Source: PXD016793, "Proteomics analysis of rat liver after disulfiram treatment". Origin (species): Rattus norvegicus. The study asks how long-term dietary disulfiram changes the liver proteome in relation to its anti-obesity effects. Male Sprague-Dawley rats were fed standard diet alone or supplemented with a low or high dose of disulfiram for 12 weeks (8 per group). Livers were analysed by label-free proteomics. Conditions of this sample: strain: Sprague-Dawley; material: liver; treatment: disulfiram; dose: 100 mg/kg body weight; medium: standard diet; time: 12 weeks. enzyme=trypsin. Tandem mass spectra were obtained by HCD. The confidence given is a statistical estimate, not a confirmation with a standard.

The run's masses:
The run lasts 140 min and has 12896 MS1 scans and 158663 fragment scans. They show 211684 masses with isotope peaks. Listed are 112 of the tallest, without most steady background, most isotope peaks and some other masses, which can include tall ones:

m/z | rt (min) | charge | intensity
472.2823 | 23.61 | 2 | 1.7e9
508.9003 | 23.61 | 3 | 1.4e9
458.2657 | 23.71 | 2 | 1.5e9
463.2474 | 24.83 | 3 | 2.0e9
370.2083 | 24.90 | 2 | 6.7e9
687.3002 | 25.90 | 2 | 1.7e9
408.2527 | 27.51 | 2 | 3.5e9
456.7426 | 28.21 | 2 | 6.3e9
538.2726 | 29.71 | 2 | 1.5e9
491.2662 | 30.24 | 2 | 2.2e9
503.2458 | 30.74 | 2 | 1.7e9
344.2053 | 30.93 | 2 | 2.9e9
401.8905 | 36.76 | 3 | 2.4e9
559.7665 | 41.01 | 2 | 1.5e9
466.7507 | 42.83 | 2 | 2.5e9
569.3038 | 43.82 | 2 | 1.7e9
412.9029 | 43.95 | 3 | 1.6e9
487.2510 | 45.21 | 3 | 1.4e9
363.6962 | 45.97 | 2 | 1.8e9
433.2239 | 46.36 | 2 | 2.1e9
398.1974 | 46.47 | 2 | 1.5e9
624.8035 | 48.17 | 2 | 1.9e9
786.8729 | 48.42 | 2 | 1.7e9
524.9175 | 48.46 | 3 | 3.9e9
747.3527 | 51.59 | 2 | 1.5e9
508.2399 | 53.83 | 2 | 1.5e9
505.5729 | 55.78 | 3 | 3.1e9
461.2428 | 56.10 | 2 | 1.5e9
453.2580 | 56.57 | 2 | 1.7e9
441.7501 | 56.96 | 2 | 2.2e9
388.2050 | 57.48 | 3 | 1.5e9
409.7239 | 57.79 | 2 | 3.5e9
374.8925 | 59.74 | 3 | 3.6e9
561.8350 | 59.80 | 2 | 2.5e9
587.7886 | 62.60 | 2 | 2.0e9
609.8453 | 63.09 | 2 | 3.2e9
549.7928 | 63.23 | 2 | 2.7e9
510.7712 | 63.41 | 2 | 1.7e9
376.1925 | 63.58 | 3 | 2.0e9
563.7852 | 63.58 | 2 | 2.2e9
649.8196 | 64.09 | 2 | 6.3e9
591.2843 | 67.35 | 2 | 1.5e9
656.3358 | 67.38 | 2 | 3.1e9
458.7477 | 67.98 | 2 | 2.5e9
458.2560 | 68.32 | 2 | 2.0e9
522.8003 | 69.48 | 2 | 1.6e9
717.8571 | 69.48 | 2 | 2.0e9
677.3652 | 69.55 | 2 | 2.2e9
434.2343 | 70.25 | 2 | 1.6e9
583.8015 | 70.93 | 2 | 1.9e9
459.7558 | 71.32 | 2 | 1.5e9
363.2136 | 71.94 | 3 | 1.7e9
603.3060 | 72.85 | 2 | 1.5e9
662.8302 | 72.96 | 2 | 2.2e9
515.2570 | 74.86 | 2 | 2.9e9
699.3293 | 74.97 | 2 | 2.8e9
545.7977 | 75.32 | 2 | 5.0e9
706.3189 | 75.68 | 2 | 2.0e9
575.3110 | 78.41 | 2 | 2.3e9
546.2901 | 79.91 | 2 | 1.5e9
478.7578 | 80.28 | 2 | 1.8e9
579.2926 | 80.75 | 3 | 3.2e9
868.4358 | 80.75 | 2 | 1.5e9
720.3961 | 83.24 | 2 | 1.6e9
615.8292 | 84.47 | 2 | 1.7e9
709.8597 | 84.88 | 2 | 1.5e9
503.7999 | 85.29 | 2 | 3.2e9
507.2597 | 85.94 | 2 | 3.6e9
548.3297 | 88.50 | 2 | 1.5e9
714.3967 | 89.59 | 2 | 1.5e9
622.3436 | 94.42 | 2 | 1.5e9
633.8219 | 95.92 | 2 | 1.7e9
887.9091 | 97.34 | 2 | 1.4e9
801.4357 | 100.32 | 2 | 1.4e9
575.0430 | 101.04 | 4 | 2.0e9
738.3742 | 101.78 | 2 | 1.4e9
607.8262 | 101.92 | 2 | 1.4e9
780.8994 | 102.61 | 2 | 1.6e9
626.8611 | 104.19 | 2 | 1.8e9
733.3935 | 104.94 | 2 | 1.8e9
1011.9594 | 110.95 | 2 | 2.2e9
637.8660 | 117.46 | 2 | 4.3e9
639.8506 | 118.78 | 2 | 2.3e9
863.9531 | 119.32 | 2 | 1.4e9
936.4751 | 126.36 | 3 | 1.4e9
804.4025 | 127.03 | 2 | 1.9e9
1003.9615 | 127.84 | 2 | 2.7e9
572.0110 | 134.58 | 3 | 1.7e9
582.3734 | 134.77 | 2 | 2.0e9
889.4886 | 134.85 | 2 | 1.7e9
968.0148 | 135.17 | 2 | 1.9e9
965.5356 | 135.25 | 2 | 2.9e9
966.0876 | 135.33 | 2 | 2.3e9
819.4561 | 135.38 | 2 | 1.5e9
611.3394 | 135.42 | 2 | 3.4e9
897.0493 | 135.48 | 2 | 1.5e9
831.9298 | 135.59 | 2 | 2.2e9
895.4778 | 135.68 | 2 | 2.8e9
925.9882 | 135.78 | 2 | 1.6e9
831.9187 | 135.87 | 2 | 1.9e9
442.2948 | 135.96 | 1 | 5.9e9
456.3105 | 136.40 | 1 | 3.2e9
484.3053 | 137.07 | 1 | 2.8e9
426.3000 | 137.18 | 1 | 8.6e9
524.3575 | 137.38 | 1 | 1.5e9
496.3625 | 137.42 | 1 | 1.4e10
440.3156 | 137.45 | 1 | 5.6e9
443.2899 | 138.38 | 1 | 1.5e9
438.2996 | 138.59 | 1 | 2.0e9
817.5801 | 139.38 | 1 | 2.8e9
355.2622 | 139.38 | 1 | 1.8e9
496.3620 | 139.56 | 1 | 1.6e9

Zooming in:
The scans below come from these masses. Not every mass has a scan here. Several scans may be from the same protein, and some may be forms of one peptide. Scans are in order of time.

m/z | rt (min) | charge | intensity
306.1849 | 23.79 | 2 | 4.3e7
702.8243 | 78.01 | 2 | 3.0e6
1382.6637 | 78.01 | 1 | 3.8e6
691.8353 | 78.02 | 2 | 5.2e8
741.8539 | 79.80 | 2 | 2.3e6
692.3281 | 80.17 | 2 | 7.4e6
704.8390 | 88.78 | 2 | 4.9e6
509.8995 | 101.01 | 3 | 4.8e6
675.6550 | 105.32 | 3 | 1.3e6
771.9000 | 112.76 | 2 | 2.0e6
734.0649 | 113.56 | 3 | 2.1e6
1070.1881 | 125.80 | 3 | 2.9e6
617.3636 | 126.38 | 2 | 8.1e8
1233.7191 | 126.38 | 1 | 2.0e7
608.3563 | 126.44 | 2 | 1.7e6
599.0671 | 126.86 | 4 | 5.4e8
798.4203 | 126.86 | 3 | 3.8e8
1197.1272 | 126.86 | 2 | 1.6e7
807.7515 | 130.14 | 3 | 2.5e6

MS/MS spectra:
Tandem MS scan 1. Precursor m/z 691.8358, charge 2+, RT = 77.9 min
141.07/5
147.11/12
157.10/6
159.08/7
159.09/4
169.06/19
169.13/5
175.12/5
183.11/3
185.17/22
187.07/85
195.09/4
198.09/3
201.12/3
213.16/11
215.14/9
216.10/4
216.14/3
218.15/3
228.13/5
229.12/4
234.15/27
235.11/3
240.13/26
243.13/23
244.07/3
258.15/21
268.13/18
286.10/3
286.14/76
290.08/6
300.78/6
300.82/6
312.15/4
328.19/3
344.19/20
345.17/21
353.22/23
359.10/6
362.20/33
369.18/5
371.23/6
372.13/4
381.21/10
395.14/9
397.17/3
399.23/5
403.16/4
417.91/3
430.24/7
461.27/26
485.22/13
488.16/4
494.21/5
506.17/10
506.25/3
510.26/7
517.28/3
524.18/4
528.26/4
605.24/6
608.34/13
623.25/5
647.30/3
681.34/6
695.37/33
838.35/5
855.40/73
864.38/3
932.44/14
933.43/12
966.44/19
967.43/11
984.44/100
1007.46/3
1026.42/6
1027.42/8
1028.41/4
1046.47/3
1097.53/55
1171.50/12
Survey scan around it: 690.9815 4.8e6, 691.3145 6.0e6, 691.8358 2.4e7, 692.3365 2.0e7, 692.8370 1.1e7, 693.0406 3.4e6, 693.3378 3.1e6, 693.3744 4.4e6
Ranking:
1. EGVIEC(cam)SFVQSK [0.99]
From: Malate dehydrogenase, mitochondrial (Mdh2, P04636)
What each peak is: y1+ (147.11); internal GV (157.10); a2+ (159.08); b2-H2O+ (169.06); internal VI-CO (185.17); b2+ (187.07); internal QS-H2O (198.09); internal VI (213.16); internal IE-CO (215.14); internal QS (216.10); y2-H2O+ (216.14); internal VQ (228.13); y2+ (234.15); internal IE (243.13); a3+ (258.15); b3-H2O+ (268.13); b3+ (286.14); internal EC(cam) (290.08); y3-H2O+ (344.19); y3-NH3+ (345.17); y3+ (362.20); a4+ (371.23); b4-H2O+ (381.21); internal C(cam)SF (395.14); b4+ (399.23); internal IEC(cam) (403.16); y4+ (461.27); internal C(cam)SFV (494.21); b5-H2O+ (510.26); internal EC(cam)SF (524.18); b5+ (528.26); y5+ (608.34); y6+ (695.37); y7+ (855.40); y8-H2O+ (966.44); y8-NH3+ (967.43); y8+ (984.44); y9+ (1097.53)

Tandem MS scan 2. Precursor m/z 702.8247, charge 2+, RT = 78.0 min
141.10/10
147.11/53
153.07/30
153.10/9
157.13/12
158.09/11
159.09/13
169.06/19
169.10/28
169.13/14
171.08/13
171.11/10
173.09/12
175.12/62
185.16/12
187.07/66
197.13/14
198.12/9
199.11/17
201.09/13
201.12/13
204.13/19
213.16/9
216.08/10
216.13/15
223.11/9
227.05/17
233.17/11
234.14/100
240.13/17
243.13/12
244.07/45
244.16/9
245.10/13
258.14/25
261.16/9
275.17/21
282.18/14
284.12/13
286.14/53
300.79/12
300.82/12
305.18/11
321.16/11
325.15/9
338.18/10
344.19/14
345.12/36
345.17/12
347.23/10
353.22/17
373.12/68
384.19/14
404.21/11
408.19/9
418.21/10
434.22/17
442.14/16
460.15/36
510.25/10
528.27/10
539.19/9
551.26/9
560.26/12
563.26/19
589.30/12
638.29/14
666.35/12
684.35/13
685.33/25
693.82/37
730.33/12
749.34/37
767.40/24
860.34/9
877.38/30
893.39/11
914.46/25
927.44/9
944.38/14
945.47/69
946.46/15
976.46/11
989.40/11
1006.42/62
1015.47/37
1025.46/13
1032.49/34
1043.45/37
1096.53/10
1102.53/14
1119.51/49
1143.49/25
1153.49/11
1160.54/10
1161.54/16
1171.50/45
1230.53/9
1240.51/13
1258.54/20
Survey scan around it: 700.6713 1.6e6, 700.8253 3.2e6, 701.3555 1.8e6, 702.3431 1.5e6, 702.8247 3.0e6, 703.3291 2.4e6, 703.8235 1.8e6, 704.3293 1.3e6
Ranking: not identified

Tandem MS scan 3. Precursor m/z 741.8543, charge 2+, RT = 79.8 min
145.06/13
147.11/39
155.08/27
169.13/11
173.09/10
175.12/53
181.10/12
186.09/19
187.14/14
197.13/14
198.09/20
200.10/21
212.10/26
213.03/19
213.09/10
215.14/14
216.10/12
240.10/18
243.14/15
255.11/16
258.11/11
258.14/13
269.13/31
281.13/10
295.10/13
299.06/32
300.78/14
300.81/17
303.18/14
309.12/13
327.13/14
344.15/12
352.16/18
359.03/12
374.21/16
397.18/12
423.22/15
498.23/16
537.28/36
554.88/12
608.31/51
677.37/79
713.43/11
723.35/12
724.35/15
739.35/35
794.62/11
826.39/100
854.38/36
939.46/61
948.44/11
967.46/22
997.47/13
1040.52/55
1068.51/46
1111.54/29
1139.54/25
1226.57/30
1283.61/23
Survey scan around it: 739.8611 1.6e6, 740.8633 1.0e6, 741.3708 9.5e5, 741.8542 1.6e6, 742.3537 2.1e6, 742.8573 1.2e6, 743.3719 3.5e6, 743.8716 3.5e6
Ranking:
1. AGAGSATLS(fo)MAYAGAR [0.75]
2. AGAGSAT(fo)LSMAYAGAR [0.10]
Positional isomers that this scan does not fully resolve.
From: Malate dehydrogenase, mitochondrial (Mdh2, P04636)
What each peak is for the first candidate: y1+ (175.12); internal GAG (186.09); internal AGS-H2O (198.09); b3+ (200.10); internal AGS (216.10); y3+ (303.18); b5+ (344.15); y4+ (374.21); b6-H2O+ (397.18); b7-H2O+ (498.23); y5+ (537.28); y6+ (608.31); y7+ (739.35); y8+ (854.38); y9+ (967.46); y10+ (1068.51); y11+ (1139.54); y12+ (1226.57); y13+ (1283.61)

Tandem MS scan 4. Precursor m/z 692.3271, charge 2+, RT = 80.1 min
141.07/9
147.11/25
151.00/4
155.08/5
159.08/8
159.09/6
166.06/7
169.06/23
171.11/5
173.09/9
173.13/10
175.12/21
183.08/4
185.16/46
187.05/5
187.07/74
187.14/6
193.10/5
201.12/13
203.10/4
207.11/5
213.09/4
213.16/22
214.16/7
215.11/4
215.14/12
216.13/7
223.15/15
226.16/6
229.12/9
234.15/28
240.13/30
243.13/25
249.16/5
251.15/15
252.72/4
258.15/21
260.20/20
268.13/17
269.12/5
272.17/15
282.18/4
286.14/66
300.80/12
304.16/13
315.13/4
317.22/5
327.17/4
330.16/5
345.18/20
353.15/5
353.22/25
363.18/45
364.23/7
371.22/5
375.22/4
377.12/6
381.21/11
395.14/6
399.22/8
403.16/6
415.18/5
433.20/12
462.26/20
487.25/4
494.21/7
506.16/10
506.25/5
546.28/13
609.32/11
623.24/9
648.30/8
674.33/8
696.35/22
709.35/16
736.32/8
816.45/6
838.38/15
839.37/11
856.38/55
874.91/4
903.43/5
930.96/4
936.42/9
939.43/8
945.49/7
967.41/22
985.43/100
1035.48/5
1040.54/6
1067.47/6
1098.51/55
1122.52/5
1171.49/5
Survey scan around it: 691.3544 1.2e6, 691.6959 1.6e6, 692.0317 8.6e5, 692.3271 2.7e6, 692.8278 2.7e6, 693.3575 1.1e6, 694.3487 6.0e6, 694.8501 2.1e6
Against scan 1, the neutral mass is about 0.98 Da heavier. Recurring here: that scan's b2+, b3+, b4+, y1+ and y2+. Moved by the same mass: that scan's y3+ to 363.18, y4+ to 462.26, y5+ to 609.32, y6+ to 696.35, y7+ to 856.38.
Ranking:
1. EGVIEC(cam)SFVQ(deam)SK [0.99]
From: Malate dehydrogenase, mitochondrial (Mdh2, P04636)
What each peak is: y1+ (147.11); a2+ (159.08); b2-H2O+ (169.06); internal VI-CO (185.16); b2+ (187.07); internal VQ(deam)-CO (201.12); internal VI (213.16); internal IE-CO (215.14); y2-H2O+ (216.13); internal VQ(deam) (229.12); y2+ (234.15); internal IE (243.13); a3+ (258.15); b3-H2O+ (268.13); b3+ (286.14); y3-H2O+ (345.18); y3+ (363.18); b4-H2O+ (381.21); internal C(cam)SF (395.14); b4+ (399.22); internal IEC(cam) (403.16); y4+ (462.26); internal C(cam)SFV (494.21); y5+ (609.32); y6+ (696.35); y7-H2O+ (838.38); y7+ (856.38); y8-H2O+ (967.41); y8+ (985.43); y9+ (1098.51)

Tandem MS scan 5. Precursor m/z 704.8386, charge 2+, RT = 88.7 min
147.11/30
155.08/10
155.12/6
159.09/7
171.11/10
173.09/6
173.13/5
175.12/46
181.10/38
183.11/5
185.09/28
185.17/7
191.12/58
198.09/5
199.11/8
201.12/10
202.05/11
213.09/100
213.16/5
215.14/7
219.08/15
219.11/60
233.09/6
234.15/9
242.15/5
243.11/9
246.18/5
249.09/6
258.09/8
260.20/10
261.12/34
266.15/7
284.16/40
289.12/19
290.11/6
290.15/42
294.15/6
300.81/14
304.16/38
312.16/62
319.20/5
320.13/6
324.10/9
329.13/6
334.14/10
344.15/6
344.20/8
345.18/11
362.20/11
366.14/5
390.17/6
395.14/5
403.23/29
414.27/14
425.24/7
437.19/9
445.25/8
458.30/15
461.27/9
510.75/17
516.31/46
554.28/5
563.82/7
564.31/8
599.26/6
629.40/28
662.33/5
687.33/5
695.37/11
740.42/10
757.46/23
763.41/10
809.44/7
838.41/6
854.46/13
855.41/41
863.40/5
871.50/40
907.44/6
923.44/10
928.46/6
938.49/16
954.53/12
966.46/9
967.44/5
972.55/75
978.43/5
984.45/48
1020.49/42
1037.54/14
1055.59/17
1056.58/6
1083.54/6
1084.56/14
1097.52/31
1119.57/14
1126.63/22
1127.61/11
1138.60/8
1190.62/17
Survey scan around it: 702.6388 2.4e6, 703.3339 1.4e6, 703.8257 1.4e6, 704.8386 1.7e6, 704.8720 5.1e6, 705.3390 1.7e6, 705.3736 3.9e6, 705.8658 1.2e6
Compared with scan 1, this peptide measures about 26.01 Da heavier. The peaks in common include that scan's y1+, y2+, y3+, y4+, y6+, y7+, y8+ and y9+. Moved by the same mass: scan 1's b4+ to 425.24, b5+ to 554.28.
Ranking:
1. (+26)-EGVIEC(cam)SFVQSK [0.90]
From: Malate dehydrogenase, mitochondrial (Mdh2, P04636)
What each peak is: y1+ (147.11); a2+ (185.09); b2+ (213.09); y2+ (234.15); a3+ (284.16); b3-H2O+ (294.15); b3+ (312.16); y3-H2O+ (344.20); y3-NH3+ (345.18); y3+ (362.20); internal C(cam)SF (395.14); b4+ (425.24); y4+ (461.27); b5+ (554.28); y6+ (695.37); y7+ (855.41); y8+ (984.45); y9+ (1097.52)

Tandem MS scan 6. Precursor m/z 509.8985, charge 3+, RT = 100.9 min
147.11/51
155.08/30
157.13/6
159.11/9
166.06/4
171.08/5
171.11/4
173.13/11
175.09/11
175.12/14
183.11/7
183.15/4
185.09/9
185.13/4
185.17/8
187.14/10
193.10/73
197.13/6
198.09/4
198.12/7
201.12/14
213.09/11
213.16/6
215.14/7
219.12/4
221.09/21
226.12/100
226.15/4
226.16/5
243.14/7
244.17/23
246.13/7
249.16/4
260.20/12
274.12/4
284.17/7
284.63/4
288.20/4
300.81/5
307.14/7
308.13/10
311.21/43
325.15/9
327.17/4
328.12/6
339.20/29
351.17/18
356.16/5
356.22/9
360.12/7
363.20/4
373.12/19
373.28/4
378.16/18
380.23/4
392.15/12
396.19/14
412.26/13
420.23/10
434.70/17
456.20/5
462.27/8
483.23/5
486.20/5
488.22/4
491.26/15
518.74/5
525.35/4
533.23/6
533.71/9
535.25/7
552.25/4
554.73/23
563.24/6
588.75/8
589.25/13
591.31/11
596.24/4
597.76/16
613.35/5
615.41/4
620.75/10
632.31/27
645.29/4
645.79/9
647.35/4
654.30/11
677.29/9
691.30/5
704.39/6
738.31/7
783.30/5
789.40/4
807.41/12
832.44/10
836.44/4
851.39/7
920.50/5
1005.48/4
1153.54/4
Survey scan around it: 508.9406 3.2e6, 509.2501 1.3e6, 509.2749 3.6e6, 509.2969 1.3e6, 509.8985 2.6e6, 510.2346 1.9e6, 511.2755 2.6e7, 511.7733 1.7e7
Ranking:
1. GYLGPEQLPDC(cam)LK and a calcium ion in place of two protons (+37.947 Da), position not fixed by the fragments [0.90]
From: Malate dehydrogenase, mitochondrial (Mdh2, P04636)
What each peak is: y1+ (147.11); a2+ (193.10); b2+ (221.09); y2+ (260.20); internal QLP (339.20); internal PDC(cam) (373.12); y3+ (420.23); internal LPDC(cam) (486.20); y4+ (535.25); y10-H2O++ (588.75); y10-NH3++ (589.25); y10++ (597.76); y5+ (632.31); y11-H2O++ (645.29); y11-NH3++ (645.79); y11++ (654.30); b7+ (783.30)

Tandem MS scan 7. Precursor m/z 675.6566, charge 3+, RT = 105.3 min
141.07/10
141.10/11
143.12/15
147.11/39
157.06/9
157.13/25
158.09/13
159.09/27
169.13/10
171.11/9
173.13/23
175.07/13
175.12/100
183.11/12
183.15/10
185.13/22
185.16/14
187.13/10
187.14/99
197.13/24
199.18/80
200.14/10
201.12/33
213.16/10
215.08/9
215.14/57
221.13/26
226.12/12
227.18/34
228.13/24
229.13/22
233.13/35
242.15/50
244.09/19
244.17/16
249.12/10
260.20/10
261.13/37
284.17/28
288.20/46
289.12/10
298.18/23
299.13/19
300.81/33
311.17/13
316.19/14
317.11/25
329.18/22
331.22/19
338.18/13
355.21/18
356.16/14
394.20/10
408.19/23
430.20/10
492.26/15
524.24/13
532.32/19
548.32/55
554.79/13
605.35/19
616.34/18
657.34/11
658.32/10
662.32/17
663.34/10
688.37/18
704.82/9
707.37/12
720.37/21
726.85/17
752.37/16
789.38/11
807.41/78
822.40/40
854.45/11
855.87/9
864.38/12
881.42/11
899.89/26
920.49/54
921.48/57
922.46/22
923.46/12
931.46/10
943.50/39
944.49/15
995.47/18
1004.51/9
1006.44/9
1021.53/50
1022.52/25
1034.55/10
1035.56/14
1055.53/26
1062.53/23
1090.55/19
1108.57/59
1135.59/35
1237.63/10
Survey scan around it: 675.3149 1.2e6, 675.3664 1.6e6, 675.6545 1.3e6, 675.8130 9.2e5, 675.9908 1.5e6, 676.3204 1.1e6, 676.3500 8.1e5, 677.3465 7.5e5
Ranking:
1. LLAC(cam)DGNEIDTMFVDRR [0.65]
2. something else [0.35]
From: Phosphatidylserine lipase ABHD16A (Abhd16a, Q6MG55), if the peptide is right
What each peak is: y1-NH3+ (158.09); y1+ (175.12); a2+ (199.18); b2+ (227.18); y2+ (331.22); y5-NH3++ (338.18); y12++ (726.85); y14-NH3++ (855.87); y14++ (864.38); y15++ (899.89)
Likely also present: TLTIVDTGIGMTK (2+), giving y1+ (147.11); b2+ (215.14); b3+ (316.19); y7+ (707.37); y8+ (822.40); y11+ (1135.59)

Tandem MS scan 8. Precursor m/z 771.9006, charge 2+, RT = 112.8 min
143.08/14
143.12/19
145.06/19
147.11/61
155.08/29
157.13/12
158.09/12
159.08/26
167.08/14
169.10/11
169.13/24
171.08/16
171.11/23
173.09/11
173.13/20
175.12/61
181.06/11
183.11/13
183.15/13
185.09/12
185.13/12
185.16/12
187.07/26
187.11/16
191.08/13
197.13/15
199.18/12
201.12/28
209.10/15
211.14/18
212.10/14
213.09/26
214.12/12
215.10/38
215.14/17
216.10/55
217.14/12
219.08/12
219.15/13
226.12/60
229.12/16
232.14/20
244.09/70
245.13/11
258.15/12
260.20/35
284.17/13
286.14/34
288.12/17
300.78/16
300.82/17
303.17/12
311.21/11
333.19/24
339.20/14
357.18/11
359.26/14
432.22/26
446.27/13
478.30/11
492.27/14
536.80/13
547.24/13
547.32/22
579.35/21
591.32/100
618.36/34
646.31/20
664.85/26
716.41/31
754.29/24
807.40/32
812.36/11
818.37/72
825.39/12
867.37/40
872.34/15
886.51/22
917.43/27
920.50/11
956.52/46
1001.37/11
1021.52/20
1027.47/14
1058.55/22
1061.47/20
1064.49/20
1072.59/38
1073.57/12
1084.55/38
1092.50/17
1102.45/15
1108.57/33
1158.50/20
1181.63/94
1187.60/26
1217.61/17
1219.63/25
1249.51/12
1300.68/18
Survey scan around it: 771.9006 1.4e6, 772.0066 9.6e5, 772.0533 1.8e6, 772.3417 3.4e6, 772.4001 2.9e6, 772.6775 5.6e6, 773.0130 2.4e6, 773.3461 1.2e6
Ranking:
1. VDFPQD(-h2o)QLATLTGR [0.85]
2. something else [0.15]
From: Malate dehydrogenase, mitochondrial (Mdh2, P04636)
What each peak is: y1-NH3+ (158.09); y1+ (175.12); a2+ (187.11); b2+ (215.10); y2+ (232.14); y3+ (333.19); y4+ (446.27); y5+ (547.32); y11++ (591.32); y6+ (618.36); y12++ (664.85); b7+ (812.36); y9+ (956.52); y11+ (1181.63)

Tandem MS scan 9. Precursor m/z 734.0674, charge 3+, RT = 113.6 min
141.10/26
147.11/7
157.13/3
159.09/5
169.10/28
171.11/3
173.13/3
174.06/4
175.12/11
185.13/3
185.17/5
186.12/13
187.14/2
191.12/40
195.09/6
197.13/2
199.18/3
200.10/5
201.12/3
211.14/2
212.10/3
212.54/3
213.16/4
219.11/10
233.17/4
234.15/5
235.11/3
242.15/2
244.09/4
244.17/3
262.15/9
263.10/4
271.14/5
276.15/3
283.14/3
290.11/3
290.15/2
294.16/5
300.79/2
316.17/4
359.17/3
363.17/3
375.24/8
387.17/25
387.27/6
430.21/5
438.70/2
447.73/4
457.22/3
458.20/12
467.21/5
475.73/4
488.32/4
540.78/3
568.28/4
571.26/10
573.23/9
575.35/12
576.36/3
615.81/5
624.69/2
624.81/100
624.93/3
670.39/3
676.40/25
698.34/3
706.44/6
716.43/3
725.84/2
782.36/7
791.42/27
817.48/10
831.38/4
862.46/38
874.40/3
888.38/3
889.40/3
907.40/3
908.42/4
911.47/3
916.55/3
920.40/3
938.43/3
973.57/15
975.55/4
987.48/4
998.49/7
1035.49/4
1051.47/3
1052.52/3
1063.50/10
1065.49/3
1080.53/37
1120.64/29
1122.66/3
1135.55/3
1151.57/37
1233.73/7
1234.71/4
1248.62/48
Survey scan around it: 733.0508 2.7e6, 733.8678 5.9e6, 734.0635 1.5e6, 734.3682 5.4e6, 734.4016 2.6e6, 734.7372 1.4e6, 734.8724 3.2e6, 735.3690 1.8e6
Ranking:
1. HGVYNPNK(cam)IFGVTTLDIVR [0.40]
2. something else [0.60]
From: Malate dehydrogenase, mitochondrial (Mdh2, P04636), if the peptide is right
What each peak is: y1+ (175.12); b2+ (195.09); b3-H2O+ (276.15); b3+ (294.16); y3+ (387.27); b4+ (457.22); b8-NH3++ (475.73); b9++ (540.78); b5+ (571.26); y6+ (716.43); b7+ (782.36); y7+ (817.48); y8+ (916.55); y9+ (973.57); y10+ (1120.64); y11+ (1233.73)

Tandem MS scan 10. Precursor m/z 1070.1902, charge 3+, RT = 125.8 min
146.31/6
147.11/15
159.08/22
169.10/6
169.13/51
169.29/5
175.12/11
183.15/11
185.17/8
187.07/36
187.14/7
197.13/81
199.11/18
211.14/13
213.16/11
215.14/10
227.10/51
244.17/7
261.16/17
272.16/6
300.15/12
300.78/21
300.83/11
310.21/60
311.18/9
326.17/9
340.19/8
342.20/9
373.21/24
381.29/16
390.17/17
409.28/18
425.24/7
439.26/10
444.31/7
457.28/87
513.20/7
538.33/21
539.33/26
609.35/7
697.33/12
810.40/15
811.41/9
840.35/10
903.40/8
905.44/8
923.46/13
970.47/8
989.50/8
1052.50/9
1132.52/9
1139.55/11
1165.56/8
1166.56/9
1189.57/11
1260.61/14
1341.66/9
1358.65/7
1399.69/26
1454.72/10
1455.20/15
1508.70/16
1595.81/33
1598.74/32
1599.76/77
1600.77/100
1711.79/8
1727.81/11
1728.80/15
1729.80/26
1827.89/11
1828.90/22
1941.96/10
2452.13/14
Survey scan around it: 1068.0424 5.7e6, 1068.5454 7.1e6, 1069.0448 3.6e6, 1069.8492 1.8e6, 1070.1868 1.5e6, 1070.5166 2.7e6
Ranking:
1. DALPEYSTFDVNMKPVPLESC(cam)QEVPVNK selected as M+2 [0.85]
2. DALPEYSTFDVN(deam)MKPVPLESC(cam)QEVPVNK selected as M+1 [0.05]
Deamidation and a 13C precursor both add about 1 Da.
From: Large ribosomal subunit protein bL19m (Mrpl19, A6IAH2)
What each peak is for the first candidate: y1+ (147.11); a2+ (159.08); b2+ (187.07); y2+ (261.16); a3+ (272.16); b3+ (300.15); internal VPL (310.21); internal EVP (326.17); internal PEY (390.17); internal EVPV (425.24); y4-H2O+ (439.26); y4+ (457.28); y12+ (1399.69); y14+ (1595.81)

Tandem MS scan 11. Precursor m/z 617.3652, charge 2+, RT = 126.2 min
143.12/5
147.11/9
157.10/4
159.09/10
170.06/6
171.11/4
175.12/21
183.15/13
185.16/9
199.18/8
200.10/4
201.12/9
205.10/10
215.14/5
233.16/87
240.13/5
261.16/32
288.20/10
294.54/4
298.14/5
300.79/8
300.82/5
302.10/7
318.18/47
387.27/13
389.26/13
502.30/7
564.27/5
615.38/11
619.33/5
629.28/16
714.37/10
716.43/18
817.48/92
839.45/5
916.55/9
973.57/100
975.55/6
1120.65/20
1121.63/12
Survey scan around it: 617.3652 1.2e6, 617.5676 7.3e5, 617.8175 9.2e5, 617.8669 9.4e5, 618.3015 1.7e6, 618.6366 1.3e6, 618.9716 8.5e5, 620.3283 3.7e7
Ranking:
1. IFGVTTLDIVR [0.99]
From: Malate dehydrogenase, mitochondrial (Mdh2, P04636)
What each peak is: internal GV (157.10); y1+ (175.12); internal VT (201.12); internal FG (205.10); internal TL (215.14); a2+ (233.16); b2+ (261.16); b3+ (318.18); y3+ (387.27); y4+ (502.30); y5+ (615.38); y6+ (716.43); y7+ (817.48); y8+ (916.55); y9+ (973.57); y10+ (1120.65)

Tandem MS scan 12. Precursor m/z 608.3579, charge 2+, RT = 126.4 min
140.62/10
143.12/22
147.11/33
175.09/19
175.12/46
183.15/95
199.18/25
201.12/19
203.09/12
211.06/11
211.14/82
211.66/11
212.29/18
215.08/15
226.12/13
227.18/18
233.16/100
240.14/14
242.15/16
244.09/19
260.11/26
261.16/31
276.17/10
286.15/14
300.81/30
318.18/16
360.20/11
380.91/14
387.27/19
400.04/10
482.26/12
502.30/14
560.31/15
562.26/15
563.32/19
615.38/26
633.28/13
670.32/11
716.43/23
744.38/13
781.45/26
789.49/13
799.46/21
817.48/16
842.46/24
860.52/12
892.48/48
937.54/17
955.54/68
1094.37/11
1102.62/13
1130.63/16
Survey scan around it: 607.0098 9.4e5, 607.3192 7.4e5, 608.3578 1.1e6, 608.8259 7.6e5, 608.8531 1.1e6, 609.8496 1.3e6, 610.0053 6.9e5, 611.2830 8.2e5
Against scan 11, this peptide measures about 18.01 Da lighter. The peaks in common include scan 11's b2+, b3+, y1+, y3+, y4+, y5+ and y6+. Shifted by that mass: that scan's y7+ to 799.46, y9+ to 955.54, y10+ to 1102.62.
Ranking:
1. IFGVT(-h2o)TLDIVR [0.85]
2. something else [0.15]
From: Malate dehydrogenase, mitochondrial (Mdh2, P04636)
What each peak is: y1+ (175.12); a2+ (233.16); b2+ (261.16); b3+ (318.18); y3+ (387.27); y4+ (502.30); y5+ (615.38); y6+ (716.43); y7-H2O+ (781.45); y7+ (799.46); y9-H2O+ (937.54); y9+ (955.54); y10+ (1102.62)

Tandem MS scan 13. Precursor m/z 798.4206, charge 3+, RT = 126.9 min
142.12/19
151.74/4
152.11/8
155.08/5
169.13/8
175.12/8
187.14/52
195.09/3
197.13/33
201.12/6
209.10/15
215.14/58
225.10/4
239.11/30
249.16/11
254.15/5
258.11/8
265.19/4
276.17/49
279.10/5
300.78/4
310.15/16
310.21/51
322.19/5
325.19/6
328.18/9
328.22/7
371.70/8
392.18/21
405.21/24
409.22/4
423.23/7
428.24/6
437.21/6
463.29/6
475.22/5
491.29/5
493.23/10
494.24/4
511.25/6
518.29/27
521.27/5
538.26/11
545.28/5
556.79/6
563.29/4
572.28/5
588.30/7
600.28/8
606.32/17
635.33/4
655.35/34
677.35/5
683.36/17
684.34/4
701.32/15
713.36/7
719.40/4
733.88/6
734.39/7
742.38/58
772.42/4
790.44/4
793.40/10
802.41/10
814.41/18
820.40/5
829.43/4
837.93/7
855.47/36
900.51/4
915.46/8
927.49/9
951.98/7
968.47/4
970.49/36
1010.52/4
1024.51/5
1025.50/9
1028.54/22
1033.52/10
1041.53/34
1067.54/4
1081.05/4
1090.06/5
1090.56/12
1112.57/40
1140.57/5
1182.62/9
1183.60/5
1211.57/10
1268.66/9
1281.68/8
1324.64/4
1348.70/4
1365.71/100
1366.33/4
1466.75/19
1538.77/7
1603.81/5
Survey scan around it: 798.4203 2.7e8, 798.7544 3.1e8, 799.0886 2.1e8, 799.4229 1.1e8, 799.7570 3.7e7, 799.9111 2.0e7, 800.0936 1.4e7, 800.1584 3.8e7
Ranking:
1. LTLYDIAHTPGVAADLSHIETR [0.99]
From: Malate dehydrogenase, mitochondrial (Mdh2, P04636)
What each peak is: internal PG (155.08); y1+ (175.12); a2+ (187.14); b2-H2O+ (197.13); internal LS (201.12); internal AH (209.10); b2+ (215.14); internal SH (225.10); internal HT (239.11); internal PGV (254.15); internal AAD (258.11); y2+ (276.17); internal YD (279.10); internal AHT (310.15); b3-H2O+ (310.21); internal IAH (322.19); internal PGVA (325.19); y5++ (328.18); b3+ (328.22); y6++ (371.70); internal LYD (392.18); y3+ (405.21); internal IAHT (423.23); y7++ (428.24); internal DIAH (437.21); a4+ (463.29); b4+ (491.29); internal TLYD (493.23); internal PGVAAD (511.25); y4+ (518.29); y9++ (521.27); y10++ (556.79); b5-H2O+ (588.30); b5+ (606.32); y5+ (655.35); y13++ (683.36); b6+ (719.40); y14++ (733.88); y14++ 13C (734.39); y6+ (742.38); b7-H2O+ (772.42); b7+ (790.44); y15-H2O++ (793.40); y15++ (802.41); y16-NH3++ (829.43); y16++ (837.93); y7+ (855.47); b8+ (927.49); y18++ (951.98); y8+ (970.49); b9-H2O+ (1010.52); y9-NH3+ (1024.51); b9+ (1028.54); y19++ (1033.52); y9+ (1041.53); y20-H2O++ (1081.05); y20++ (1090.06); y20++ 13C (1090.56); y10+ (1112.57); y21++ (1140.57); b11+ (1182.62); y12+ (1268.66); b12+ (1281.68); y13+ (1365.71); y14+ (1466.75); b15+ (1538.77); y15+ (1603.81)

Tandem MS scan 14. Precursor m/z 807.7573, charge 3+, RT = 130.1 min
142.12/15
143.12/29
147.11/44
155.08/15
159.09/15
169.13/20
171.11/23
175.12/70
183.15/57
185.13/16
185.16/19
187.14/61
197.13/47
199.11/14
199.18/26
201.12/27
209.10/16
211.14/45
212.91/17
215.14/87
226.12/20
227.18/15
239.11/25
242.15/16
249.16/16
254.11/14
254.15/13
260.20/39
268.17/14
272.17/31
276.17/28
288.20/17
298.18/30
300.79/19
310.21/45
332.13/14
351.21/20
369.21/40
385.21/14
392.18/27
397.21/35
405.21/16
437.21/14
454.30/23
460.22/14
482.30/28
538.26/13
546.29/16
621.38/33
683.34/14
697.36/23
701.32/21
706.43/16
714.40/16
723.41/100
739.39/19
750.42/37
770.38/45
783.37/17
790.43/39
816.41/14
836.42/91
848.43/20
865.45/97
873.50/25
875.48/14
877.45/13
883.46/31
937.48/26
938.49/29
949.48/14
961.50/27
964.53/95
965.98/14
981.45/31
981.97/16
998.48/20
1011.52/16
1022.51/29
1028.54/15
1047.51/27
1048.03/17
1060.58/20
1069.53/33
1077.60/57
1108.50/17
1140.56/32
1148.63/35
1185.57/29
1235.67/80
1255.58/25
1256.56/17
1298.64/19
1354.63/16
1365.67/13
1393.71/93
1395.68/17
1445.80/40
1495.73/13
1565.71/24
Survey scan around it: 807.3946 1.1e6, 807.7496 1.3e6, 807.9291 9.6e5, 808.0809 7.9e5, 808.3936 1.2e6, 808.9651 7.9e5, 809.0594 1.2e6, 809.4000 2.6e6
Ranking: no confident match

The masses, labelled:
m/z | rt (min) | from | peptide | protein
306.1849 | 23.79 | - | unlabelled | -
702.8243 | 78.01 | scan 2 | unlabelled | -
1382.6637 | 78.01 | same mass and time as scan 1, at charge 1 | EGVIEC(cam)SFVQSK | Mdh2
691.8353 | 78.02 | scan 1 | EGVIEC(cam)SFVQSK | Mdh2
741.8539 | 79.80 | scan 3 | AGAGSATLS(fo)MAYAGAR (site uncertain) | Mdh2
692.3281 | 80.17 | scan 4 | EGVIEC(cam)SFVQ(deam)SK | Mdh2
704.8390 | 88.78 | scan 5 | (+26)-EGVIEC(cam)SFVQSK | Mdh2
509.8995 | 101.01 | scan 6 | GYLGPEQLPDC(cam)LK plus a calcium ion in place of two protons (+37.947 Da), site not determined | Mdh2
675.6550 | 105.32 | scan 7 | LLAC(cam)DGNEIDTMFVDRR (uncertain) | Abhd16a, if the peptide is right
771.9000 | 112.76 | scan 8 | VDFPQD(-h2o)QLATLTGR | Mdh2
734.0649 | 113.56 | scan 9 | HGVYNPNK(cam)IFGVTTLDIVR (only a guess) | Mdh2, if the peptide is right
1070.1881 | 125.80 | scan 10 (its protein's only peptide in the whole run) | DALPEYSTFDVNMKPVPLESC(cam)QEVPVNK selected as M+2 | Mrpl19 (rests on one peptide)
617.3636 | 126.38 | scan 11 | IFGVTTLDIVR | Mdh2
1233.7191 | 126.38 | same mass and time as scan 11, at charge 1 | IFGVTTLDIVR | Mdh2
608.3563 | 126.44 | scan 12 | IFGVT(-h2o)TLDIVR | Mdh2
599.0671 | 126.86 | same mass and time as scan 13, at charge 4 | LTLYDIAHTPGVAADLSHIETR | Mdh2
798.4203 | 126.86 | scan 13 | LTLYDIAHTPGVAADLSHIETR | Mdh2
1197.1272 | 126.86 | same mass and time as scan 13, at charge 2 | LTLYDIAHTPGVAADLSHIETR | Mdh2
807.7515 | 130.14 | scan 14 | unlabelled | -

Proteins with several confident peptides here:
- Scans 1, 3, 4, 5, 6, 8, 11, 12 and 13: 6 peptides of Malate dehydrogenase, mitochondrial (Mdh2, P04636). These scans cover residues 53-74, 79-91, 166-176, 216-229, 242-257 and 270-281 of its 338 residues. Scan 9 may belong here too.